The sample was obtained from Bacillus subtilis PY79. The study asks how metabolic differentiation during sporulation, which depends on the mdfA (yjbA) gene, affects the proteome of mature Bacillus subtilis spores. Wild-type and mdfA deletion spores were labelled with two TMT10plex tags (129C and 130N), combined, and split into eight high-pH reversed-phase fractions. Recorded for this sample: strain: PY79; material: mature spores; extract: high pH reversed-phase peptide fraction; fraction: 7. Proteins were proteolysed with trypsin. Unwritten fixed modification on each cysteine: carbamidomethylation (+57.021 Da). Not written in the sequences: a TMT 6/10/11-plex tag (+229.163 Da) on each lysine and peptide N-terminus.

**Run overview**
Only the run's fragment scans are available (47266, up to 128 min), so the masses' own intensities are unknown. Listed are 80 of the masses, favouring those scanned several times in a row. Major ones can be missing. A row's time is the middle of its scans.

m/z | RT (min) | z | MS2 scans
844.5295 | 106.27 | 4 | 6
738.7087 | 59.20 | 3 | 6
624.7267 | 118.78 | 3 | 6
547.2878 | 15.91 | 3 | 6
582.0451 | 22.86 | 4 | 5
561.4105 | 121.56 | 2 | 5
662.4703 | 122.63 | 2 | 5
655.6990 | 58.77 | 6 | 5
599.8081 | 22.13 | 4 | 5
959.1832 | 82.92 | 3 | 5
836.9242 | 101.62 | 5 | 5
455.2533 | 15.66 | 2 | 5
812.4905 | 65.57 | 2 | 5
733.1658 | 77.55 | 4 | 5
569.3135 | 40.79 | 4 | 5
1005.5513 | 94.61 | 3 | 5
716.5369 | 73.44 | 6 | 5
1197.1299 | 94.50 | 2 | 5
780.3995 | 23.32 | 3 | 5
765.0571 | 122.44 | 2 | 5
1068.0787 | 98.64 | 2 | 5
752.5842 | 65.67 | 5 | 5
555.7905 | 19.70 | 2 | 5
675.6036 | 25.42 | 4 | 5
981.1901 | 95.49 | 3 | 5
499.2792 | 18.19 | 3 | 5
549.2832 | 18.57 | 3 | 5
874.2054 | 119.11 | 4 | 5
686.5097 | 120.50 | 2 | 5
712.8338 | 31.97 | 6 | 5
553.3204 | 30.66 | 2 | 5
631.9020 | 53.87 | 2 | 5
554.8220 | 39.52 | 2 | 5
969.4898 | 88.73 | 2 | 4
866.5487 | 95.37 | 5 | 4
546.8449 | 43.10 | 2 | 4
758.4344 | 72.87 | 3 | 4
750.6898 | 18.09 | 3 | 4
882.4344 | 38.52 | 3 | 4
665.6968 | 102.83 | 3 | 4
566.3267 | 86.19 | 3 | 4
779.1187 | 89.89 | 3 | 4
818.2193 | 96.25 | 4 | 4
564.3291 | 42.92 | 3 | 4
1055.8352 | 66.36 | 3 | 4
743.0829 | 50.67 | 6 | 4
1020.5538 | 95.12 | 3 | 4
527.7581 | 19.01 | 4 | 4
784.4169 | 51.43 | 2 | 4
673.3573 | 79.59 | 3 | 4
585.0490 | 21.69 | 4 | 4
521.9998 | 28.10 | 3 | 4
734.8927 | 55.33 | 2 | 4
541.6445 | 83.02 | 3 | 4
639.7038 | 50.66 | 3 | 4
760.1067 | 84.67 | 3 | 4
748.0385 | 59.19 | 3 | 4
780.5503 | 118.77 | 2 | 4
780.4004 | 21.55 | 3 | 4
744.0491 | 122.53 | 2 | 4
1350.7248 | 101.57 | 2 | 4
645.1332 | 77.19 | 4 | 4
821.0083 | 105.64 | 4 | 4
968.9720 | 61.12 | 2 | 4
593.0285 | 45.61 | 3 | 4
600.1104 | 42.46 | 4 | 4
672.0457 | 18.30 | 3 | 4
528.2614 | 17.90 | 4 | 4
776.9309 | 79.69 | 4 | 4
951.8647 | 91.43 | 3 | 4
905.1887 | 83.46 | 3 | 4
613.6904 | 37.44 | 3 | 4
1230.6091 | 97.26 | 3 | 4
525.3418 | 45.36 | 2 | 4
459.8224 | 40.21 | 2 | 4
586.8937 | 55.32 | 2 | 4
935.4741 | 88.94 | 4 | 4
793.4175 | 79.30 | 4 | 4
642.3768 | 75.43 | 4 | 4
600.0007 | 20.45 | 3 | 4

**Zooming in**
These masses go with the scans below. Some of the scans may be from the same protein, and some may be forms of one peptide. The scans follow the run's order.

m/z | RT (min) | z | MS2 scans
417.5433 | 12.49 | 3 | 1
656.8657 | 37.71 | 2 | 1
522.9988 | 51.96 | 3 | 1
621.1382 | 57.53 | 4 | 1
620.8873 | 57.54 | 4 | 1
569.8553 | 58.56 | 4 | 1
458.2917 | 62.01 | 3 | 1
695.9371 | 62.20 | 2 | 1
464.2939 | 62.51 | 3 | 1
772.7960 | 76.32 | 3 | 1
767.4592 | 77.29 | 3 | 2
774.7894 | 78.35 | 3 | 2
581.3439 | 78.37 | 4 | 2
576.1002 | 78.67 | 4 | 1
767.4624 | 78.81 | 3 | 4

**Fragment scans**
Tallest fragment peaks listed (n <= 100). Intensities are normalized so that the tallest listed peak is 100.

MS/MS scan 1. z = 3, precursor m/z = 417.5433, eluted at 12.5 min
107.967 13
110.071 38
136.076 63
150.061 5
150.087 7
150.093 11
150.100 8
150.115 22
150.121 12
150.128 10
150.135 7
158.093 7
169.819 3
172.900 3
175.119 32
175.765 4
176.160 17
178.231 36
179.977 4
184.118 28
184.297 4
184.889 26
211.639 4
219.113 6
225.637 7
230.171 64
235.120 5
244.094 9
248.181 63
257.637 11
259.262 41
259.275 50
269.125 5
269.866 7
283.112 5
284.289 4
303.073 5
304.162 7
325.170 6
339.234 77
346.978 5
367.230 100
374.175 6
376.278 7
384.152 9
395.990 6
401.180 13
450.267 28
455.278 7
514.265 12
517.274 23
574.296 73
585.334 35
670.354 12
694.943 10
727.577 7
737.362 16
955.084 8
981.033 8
Peptide call: HM[Oxidation]YGVNER - firm, 99%
Fragment matches:
y1 +R	175.119
y2 +E	304.162
y4 +VN	517.274
y5 +G	574.296
y6 +Y	737.362
b1 +H	367.230
b1^2	184.118
b2 +M[Oxidation]	514.265
b2^2	257.637
y1-17	158.093
y3-17	401.180
b2-64	450.267
b4-64	670.354
a1	339.234
internal NE	244.094
imm(H)	110.071
imm(Y)	136.076
cleaved tag	230.171

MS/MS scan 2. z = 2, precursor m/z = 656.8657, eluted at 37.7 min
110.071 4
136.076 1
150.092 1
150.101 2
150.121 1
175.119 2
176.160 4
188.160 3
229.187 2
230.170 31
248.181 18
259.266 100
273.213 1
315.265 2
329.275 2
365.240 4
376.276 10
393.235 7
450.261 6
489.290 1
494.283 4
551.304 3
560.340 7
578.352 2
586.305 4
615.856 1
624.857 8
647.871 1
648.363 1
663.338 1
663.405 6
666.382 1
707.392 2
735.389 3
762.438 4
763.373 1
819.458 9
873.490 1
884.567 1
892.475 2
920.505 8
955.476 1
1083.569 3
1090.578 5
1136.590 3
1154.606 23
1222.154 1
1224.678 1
Peptide call: YTGPSW[Oxidation]K - good, 90%
Fragment matches:
y1 +K	376.276
y2 +W[Oxidation]	578.352
y4 +PS	762.438
y5 +G	819.458
y6 +T	920.505
b1 +Y	393.235
b2 +T	494.283
b3 +G	551.304
b4 +P	648.363
b5 +S	735.389
y2-18	560.340
a1	365.240
a5	707.392
parent-18^2	647.871
imm(Y)	136.076
cleaved tag	230.170

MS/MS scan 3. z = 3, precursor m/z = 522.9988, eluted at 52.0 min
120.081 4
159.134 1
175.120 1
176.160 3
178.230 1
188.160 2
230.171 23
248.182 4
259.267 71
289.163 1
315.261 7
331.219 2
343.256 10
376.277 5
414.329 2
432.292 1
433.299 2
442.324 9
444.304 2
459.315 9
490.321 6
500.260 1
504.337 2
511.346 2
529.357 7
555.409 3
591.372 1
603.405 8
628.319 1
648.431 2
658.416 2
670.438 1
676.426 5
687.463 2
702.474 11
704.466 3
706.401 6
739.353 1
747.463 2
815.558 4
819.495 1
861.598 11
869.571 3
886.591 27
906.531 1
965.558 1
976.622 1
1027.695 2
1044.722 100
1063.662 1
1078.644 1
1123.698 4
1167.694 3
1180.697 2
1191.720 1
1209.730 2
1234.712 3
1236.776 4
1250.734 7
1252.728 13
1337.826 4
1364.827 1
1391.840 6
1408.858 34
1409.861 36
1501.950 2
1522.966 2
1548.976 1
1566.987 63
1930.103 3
Peptide call: TLFDKAGK - good, 90%
Fragment matches:
y1 +K	376.277
y2 +G	433.299
y3 +A	504.337
y4 +K	861.598
y5 +D	976.622
y6 +F	1123.698
y7 +L	1236.776
b1 +T	331.219
b2 +L	444.304
b3 +F	591.372
b4 +D	706.401
b5 +K	1063.662
b7 +AG	1191.720
parent	1566.987
imm(F)	120.081
cleaved tag	230.171

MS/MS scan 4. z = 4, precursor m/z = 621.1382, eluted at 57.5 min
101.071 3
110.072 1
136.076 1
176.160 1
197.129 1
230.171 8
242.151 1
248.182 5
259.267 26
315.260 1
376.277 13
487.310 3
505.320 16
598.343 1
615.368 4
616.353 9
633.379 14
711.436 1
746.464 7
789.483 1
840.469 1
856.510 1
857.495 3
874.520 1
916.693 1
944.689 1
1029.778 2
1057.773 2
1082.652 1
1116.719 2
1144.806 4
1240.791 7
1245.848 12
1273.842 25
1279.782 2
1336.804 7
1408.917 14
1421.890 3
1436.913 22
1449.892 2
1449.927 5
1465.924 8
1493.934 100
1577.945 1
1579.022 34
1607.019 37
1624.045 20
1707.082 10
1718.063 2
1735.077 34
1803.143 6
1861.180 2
Peptide call: KKLSEYGLQLQEK isolated at M+1 - firm, 99%
Fragment matches:
y1 +K	376.277
y2 +E	505.320
y3 +Q	633.379
y4 +L	746.464
y5 +Q	874.520
b2 +KK	944.689
b3 +L	1057.773
b4 +S	1144.806
b5 +E	1273.842
b6 +Y	1436.913
b7 +G	1493.934
b8 +L	1607.019
b9 +Q	1735.077
y2-18	487.310
y3-18	615.368
y3-17	616.353
y5-18	856.510
y5-17	857.495
b9-17	1718.063
a2	916.693
a3	1029.778
a5	1245.848
a6	1408.917
a8	1579.022
a9	1707.082
internal LQ	242.151
imm(Q)	101.071
imm(Y)	136.076
cleaved tag	230.171

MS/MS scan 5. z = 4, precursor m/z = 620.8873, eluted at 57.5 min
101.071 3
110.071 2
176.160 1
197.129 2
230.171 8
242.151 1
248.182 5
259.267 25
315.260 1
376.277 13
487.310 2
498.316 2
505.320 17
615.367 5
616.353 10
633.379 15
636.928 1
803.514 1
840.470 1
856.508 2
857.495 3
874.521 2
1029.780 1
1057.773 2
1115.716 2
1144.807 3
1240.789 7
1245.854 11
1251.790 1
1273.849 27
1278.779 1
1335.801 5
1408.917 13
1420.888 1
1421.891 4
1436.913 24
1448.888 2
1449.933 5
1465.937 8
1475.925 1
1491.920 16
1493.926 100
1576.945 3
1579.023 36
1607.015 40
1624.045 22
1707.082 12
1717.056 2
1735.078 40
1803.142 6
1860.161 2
Peptide call: KKLSEYGLQLQEK - firm, 99%
Fragment matches:
y1 +K	376.277
y2 +E	505.320
y3 +Q	633.379
y5 +QL	874.521
b3 +KKL	1057.773
b4 +S	1144.807
b5 +E	1273.849
b6 +Y	1436.913
b7 +G	1493.926
b8 +L	1607.015
b9 +Q	1735.078
y2-18	487.310
y3-18	615.367
y3-17	616.353
y5-18	856.508
y5-17	857.495
b7-18	1475.925
b9-18	1717.056
a3	1029.780
a5	1245.854
a6	1408.917
a7	1465.937
a8	1579.023
a9	1707.082
internal LQ	242.151
imm(Q)	101.071
cleaved tag	230.171

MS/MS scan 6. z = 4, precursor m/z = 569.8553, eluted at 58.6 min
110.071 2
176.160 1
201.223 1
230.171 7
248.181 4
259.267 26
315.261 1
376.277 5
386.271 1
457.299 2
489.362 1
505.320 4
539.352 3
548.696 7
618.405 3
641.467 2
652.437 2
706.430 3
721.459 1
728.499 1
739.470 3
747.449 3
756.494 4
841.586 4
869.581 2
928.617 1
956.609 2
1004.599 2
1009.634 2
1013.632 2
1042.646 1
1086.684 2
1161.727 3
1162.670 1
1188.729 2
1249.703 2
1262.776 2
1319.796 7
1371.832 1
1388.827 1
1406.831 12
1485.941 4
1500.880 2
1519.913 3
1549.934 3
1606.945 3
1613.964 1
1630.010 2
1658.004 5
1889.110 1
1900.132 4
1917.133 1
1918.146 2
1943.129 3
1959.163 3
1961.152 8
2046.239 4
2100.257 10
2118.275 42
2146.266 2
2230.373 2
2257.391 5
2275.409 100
Peptide call: RLGISLSGTGKELEK isolated at M+1 - firm, 99%
Fragment matches:
y1 +K	376.277
y2 +E	505.320
y3 +L	618.405
y4 +E	747.449
y6 +GK	1161.727
y7 +T	1262.776
y8 +G	1319.796
y9 +S	1406.831
y10 +L	1519.913
y11 +S	1606.945
b1 +R	386.271
b5	756.494
b6 +L	869.581
b7 +S	956.609
b8 +G	1013.632
b12	1658.004
b14 +LE	1900.132
y9-18	1388.827
b3-17	539.352
b4-17	652.437
b5-17	739.470
a5	728.499
a6	841.586
a7	928.617
a12	1630.010
parent	2275.409
cleaved tag	230.171

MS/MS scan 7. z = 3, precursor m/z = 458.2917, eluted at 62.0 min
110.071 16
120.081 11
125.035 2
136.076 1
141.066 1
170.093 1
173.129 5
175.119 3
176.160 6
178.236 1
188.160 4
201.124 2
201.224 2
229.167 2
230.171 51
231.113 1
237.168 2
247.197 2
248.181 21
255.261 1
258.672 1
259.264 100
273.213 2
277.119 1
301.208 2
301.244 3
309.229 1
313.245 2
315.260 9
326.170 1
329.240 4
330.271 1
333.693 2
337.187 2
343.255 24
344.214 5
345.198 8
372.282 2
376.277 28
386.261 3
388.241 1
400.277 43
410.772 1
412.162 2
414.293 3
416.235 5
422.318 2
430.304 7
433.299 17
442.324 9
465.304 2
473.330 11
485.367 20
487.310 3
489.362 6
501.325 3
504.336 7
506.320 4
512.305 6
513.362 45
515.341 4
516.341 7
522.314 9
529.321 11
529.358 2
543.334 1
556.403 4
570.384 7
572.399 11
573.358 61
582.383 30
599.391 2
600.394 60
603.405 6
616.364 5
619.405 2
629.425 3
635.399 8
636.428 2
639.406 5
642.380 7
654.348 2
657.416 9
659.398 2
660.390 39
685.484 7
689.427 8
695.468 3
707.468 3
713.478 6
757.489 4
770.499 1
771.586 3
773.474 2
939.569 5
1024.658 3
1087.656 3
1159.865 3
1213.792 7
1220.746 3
Peptide call: LGISLSGT[Dehydrated]GK - good, 90%
Fragment matches:
y1 +K	376.277
y2 +G	433.299
y3 +T[Dehydrated]	516.341
y3^2	258.672
y4 +G	573.358
y5 +S	660.390
y6 +L	773.474
b1 +L	343.255
b2 +G	400.277
b3 +I	513.362
b4 +S	600.394
b5 +L	713.478
y5-18	642.380
b4-18	582.383
b5-18	695.468
a1	315.260
a2	372.282
a3	485.367
a4	572.399
a5	685.484
internal GT[Dehydrated]	141.066
internal IS-28	173.129
internal IS	201.124
cleaved tag	230.171

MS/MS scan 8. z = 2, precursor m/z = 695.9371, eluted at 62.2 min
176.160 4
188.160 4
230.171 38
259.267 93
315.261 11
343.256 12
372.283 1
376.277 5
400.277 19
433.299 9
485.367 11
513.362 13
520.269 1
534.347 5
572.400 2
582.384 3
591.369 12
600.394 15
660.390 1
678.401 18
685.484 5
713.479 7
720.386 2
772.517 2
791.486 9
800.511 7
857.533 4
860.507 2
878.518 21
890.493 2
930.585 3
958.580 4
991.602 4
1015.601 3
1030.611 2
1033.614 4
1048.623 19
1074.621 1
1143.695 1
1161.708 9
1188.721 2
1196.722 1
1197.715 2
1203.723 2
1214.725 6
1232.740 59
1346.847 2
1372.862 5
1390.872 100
Compared with scan 7, the neutral mass is about 18.01 Da heavier. Shared peaks include that scan's b1, b2, b3, b4, b5, y1 and y2. Moved by the same mass: that scan's y3 to 534.347, y4 to 591.369, y5 to 678.401, y6 to 791.486.
Peptide call: LGISLSGTGK - firm, 99%
Fragment matches:
y1 +K	376.277
y2 +G	433.299
y3 +T	534.347
y4 +G	591.369
y5 +S	678.401
y6 +L	791.486
y7 +S	878.518
y8 +I	991.602
y9 +G	1048.623
b1 +L	343.256
b2 +G	400.277
b3 +I	513.362
b4 +S	600.394
b5 +L	713.479
b6 +S	800.511
b7 +G	857.533
b8 +T	958.580
b9 +G	1015.601
y5-18	660.390
y7-18	860.507
y9-18	1030.611
b4-18	582.384
a1	315.261
a2	372.283
a3	485.367
a4	572.400
a5	685.484
a6	772.517
a8	930.585
parent	1390.872
cleaved tag	230.171

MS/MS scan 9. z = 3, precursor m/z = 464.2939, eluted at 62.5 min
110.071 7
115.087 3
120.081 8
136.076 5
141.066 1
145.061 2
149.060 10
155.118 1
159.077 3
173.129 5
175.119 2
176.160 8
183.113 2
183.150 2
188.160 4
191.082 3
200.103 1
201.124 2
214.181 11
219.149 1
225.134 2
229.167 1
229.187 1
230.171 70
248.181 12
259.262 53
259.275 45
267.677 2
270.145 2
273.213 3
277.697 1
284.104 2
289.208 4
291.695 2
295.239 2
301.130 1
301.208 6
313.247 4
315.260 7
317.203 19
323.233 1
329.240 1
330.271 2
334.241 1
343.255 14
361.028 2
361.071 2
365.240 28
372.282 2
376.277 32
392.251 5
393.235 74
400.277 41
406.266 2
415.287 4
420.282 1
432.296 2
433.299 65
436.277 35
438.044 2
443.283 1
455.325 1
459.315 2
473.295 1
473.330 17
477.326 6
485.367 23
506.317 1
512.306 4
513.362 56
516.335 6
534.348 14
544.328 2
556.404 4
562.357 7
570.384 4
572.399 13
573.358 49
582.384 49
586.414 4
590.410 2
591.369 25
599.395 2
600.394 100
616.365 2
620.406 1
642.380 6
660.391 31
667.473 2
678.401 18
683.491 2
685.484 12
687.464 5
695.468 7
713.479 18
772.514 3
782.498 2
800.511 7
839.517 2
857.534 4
Same neutral mass as scan 8, in a different charge state and at about the same time. Recurring here: scan 8's b5, b6, b7, y1, y2, y3, y4 and y5.
Peptide call: LGISLSGTGK - firm, 99%
Fragment matches:
y1 +K	376.277
y2 +G	433.299
y3 +T	534.348
y3^2	267.677
y4 +G	591.369
y5 +S	678.401
b1 +L	343.255
b2 +G	400.277
b3 +I	513.362
b4 +S	600.394
b5 +L	713.479
b6 +S	800.511
b7 +G	857.534
y2-18	415.287
y3-18	516.335
y4-18	573.358
y5-18	660.391
b4-18	582.384
b5-18	695.468
b6-18	782.498
b7-18	839.517
a1	315.260
a2	372.282
a3	485.367
a4	572.399
a5	685.484
a6	772.514
internal GT-18	141.066
internal SG	145.061
internal GT	159.077
internal IS-28	173.129
internal IS-18	183.113
internal IS	201.124
cleaved tag	230.171

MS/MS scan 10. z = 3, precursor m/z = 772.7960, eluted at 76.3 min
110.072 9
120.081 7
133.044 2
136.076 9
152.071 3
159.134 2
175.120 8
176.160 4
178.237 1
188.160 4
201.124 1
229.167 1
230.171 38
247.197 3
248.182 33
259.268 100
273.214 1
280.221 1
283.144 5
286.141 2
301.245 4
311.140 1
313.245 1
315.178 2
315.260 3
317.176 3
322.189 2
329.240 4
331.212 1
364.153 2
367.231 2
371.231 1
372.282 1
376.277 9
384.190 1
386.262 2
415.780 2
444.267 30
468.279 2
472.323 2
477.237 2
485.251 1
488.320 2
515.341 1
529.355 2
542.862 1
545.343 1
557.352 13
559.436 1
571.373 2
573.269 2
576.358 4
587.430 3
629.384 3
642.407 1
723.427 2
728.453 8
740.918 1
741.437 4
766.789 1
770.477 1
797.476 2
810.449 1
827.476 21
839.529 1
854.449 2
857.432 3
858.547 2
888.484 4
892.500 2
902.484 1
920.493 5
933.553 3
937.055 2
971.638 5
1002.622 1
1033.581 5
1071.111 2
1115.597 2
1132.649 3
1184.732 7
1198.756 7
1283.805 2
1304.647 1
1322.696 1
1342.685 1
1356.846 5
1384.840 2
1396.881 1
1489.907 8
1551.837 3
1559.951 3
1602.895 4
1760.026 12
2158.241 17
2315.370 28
Peptide call: VDIP[Oxidation]SYLVKPGQTIGVR - speculative, 30%
Fragment matches:
y1 +R	175.120
y3 +GV	331.212
y5 +TI	545.343
y8 +PGQ	827.476
y9 +K	1184.732
y10 +V	1283.805
y10^2	642.407
y11 +L	1396.881
y12 +Y	1559.951
y14 +P[Oxidation]S	1760.026
b1 +V	329.240
b2 +D	444.267
b3 +I	557.352
b6 +P[Oxidation]SY	920.493
b7 +L	1033.581
b8 +V	1132.649
b9 +K	1489.907
b13^2	937.055
y8-17	810.449
b6-18	902.484
a1	301.245
a3	529.355
a6	892.500
parent-18^3	766.789
internal PGQ	283.144
internal P[Oxidation]SY	364.153
internal TIGV	371.231
internal PGQT	384.190
internal IP[Oxidation]SY	477.237
imm(Y)	136.076
cleaved tag	230.171

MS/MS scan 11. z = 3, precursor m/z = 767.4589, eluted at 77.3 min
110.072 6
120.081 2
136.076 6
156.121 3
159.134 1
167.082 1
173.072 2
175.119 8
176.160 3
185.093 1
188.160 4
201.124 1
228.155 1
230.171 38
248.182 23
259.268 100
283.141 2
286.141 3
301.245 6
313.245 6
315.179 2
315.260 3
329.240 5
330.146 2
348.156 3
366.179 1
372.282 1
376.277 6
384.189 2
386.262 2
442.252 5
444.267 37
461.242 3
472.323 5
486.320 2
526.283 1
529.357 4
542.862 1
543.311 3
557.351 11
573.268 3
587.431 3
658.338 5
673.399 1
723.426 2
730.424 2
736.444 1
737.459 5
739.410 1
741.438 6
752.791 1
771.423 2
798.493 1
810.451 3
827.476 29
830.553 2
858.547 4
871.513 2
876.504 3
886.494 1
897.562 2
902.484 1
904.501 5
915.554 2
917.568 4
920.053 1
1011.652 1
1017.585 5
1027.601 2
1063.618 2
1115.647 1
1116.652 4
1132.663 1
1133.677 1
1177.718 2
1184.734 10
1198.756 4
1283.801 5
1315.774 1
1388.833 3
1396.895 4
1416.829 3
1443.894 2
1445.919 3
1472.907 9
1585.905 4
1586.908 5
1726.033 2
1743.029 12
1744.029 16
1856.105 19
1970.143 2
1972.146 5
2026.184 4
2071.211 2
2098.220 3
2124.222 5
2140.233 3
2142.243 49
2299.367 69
Peptide call: VDIPSYLVKPGQTIGVR - firm, 99%
Fragment matches:
y1 +R	175.119
y6	673.399
y7 +G	730.424
y8 +P	827.476
y9 +K	1184.734
y10 +V	1283.801
y11 +L	1396.895
y14 +PSY	1744.029
y16 +DI	1972.146
b1 +V	329.240
b2 +D	444.267
b3 +I	557.351
b5 +PS	741.438
b6 +Y	904.501
b7 +L	1017.585
b8 +V	1116.652
b9^2 +K	737.459
y8-17	810.451
y14-18	1726.033
b5-18	723.426
b6-18	886.494
b13-18^2	920.053
a1	301.245
a3	529.357
a6	876.504
internal PGQ	283.141
internal PSY-18	330.146
internal PSY	348.156
internal PGQT	384.189
internal IPSY	461.242
internal PSYLVK	917.568
imm(Y)	136.076
cleaved tag	230.171

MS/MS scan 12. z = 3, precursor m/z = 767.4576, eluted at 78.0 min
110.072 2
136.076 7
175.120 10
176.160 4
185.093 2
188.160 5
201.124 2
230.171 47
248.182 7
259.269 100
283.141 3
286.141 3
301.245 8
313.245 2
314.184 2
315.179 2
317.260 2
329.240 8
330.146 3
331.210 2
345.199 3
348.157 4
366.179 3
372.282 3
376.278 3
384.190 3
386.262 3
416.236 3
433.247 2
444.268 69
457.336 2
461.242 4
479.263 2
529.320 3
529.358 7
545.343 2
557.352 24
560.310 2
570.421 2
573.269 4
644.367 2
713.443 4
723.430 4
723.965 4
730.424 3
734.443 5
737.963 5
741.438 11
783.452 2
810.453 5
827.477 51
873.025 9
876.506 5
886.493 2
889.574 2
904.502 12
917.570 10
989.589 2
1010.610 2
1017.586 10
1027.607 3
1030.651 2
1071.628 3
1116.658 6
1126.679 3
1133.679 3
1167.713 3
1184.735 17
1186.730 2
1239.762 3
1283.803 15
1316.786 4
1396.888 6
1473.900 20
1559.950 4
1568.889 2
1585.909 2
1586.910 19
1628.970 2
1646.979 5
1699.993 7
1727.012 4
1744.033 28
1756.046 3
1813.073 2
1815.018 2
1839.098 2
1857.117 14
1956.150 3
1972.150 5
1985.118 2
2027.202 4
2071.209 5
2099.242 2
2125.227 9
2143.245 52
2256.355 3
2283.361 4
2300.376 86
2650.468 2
The same precursor as scan 11. Shared peaks include scan 11's y1, y7, y8, y9, y10, y11, y14 and y16.
Peptide call: VDIPSYLVKPGQTIGVR - good, 90%
Fragment matches:
y1 +R	175.120
y3 +GV	331.210
y5 +TI	545.343
y7 +GQ	730.424
y8 +P	827.477
y9 +K	1184.735
y10 +V	1283.803
y11 +L	1396.888
y12 +Y	1559.950
y13 +S	1646.979
y14 +P	1744.033
y16 +DI	1972.150
b1 +V	329.240
b2 +D	444.268
b3 +I	557.352
b5 +PS	741.438
b6 +Y	904.502
b7 +L	1017.586
b8 +V	1116.658
b12	1756.046
b15 +TIG	2027.202
y3-17	314.184
y8-17	810.453
y9-17	1167.713
y13-18	1628.970
y14-17	1727.012
b5-18	723.430
b6-18	886.493
b13-18	1839.098
a1	301.245
a3	529.358
a5	713.443
a6	876.506
a7	989.589
parent	2300.376
internal PS	185.093
internal PGQ	283.141
internal PSY-18	330.146
internal PSY	348.157
internal PGQT	384.190
internal VK	457.336
internal IPSY	461.242
internal PSYLV	560.310
internal LVK	570.421
internal PSYLVK	917.570
imm(Y)	136.076
cleaved tag	230.171

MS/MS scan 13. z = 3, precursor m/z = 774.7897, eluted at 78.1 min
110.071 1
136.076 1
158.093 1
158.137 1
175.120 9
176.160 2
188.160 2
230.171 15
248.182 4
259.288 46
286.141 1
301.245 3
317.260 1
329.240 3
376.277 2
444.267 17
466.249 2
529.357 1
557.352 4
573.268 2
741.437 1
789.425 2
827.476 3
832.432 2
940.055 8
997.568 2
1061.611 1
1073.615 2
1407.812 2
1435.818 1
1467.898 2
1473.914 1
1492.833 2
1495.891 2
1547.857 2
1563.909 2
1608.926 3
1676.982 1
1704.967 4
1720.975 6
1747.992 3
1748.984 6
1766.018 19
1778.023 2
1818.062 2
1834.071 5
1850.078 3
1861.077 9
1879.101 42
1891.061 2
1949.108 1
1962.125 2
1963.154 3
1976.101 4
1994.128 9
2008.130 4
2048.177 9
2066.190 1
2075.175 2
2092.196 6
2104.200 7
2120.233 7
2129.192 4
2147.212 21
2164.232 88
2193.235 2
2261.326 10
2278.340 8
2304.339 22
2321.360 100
Peptide call: no reliable match

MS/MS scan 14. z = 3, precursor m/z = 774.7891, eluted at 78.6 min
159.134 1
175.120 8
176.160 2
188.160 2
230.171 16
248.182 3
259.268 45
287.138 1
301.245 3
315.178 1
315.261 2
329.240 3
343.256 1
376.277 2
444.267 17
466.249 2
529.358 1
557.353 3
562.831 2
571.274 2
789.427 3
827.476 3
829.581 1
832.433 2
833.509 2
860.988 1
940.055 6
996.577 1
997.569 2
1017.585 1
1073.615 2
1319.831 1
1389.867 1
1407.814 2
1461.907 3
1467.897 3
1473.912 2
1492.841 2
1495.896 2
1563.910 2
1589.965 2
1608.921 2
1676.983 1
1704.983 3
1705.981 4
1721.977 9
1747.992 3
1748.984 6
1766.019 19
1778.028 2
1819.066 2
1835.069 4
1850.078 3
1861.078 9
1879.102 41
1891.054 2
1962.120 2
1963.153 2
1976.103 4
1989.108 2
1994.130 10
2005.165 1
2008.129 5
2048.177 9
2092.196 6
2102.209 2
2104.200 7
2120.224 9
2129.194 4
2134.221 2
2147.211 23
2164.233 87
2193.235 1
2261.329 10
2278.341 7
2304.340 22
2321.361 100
Peptide call: no peptide assigned

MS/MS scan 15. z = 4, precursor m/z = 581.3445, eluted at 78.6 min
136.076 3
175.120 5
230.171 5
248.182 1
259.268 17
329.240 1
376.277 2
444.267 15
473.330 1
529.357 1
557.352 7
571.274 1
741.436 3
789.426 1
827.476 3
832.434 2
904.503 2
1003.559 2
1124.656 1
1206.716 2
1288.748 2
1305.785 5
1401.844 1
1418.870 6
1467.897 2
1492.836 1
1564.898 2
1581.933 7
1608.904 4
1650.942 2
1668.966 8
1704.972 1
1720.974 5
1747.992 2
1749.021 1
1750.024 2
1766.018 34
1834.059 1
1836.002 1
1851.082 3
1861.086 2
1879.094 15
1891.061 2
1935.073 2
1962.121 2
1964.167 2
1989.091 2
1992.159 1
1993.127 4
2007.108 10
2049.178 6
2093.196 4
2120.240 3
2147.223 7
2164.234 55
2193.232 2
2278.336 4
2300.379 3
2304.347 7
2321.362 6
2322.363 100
Peptide call: unidentified

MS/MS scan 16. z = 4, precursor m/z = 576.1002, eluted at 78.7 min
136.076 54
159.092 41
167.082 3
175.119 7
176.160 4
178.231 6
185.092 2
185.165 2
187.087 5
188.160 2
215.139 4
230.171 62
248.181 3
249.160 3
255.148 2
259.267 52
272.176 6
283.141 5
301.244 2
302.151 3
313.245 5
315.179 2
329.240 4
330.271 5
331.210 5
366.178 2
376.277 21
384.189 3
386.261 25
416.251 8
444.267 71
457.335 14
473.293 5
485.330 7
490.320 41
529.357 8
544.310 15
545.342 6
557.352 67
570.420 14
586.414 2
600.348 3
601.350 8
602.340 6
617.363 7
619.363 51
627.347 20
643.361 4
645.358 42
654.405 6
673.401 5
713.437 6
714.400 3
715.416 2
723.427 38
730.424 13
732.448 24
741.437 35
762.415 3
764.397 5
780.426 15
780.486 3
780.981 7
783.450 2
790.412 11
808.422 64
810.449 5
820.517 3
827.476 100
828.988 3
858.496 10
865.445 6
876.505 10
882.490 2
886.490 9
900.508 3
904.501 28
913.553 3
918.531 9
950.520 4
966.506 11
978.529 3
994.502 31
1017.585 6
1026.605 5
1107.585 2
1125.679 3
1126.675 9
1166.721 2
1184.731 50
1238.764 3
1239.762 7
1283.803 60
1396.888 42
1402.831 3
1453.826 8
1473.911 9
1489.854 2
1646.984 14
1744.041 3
Peptide call: VDIPSYLVKPGQTIGVR isolated at M+1 - firm, 99%
Fragment matches:
y1 +R	175.119
y3 +GV	331.210
y5 +TI	545.342
y6 +Q	673.401
y7 +G	730.424
y8 +P	827.476
y9 +K	1184.731
y10 +V	1283.803
y11 +L	1396.888
y12^2 +Y	780.486
y13 +S	1646.984
y14 +P	1744.041
b1 +V	329.240
b2 +D	444.267
b3 +I	557.352
b4 +P	654.405
b5 +S	741.437
b6 +Y	904.501
b7 +L	1017.585
b9 +VK	1473.911
y8-17	810.449
y9-18	1166.721
b5-18	723.427
b6-18	886.490
a1	301.244
a3	529.357
a5	713.437
a6	876.505
internal PS-18	167.082
internal PS	185.092
internal TI	215.139
internal PGQ	283.141
internal PGQT	384.189
internal VK	457.335
internal LVK	570.420
imm(Y)	136.076
cleaved tag	230.171
y12^2 13C	780.981

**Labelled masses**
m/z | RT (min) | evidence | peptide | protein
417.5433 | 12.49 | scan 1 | HM[Oxidation]YGVNER | rpsD
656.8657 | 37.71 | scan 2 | YTGPSW[Oxidation]K | rpsD
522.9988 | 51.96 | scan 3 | TLFDKAGK | rpsD
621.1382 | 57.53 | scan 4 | KKLSEYGLQLQEK isolated at M+1 | rpsD
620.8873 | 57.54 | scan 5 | KKLSEYGLQLQEK | rpsD
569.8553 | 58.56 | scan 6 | RLGISLSGTGKELEK isolated at M+1 | rpsD
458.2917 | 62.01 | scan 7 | LGISLSGT[Dehydrated]GK | rpsD
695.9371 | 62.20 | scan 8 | LGISLSGTGK | rpsD
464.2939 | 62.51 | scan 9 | LGISLSGTGK | rpsD
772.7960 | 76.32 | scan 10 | VDIP[Oxidation]SYLVKPGQTIGVR (only a guess) | rpsD, if the peptide is right
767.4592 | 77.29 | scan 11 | VDIPSYLVKPGQTIGVR | rpsD
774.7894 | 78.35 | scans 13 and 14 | unassigned | -
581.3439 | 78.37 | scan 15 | unassigned | -
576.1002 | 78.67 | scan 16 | VDIPSYLVKPGQTIGVR isolated at M+1 | rpsD
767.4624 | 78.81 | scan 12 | VDIPSYLVKPGQTIGVR | rpsD

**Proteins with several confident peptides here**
- Scans 1, 2, 3, 4, 5, 6, 7, 8, 9, 11, 12 and 16: 7 peptides of Small ribosomal subunit protein uS4 (rpsD, P21466). These scans cover residues 4-10, 14-28, 42-54, 59-66, 70-77 and 126-142 of its 200 residues. Scan 10 may belong here too.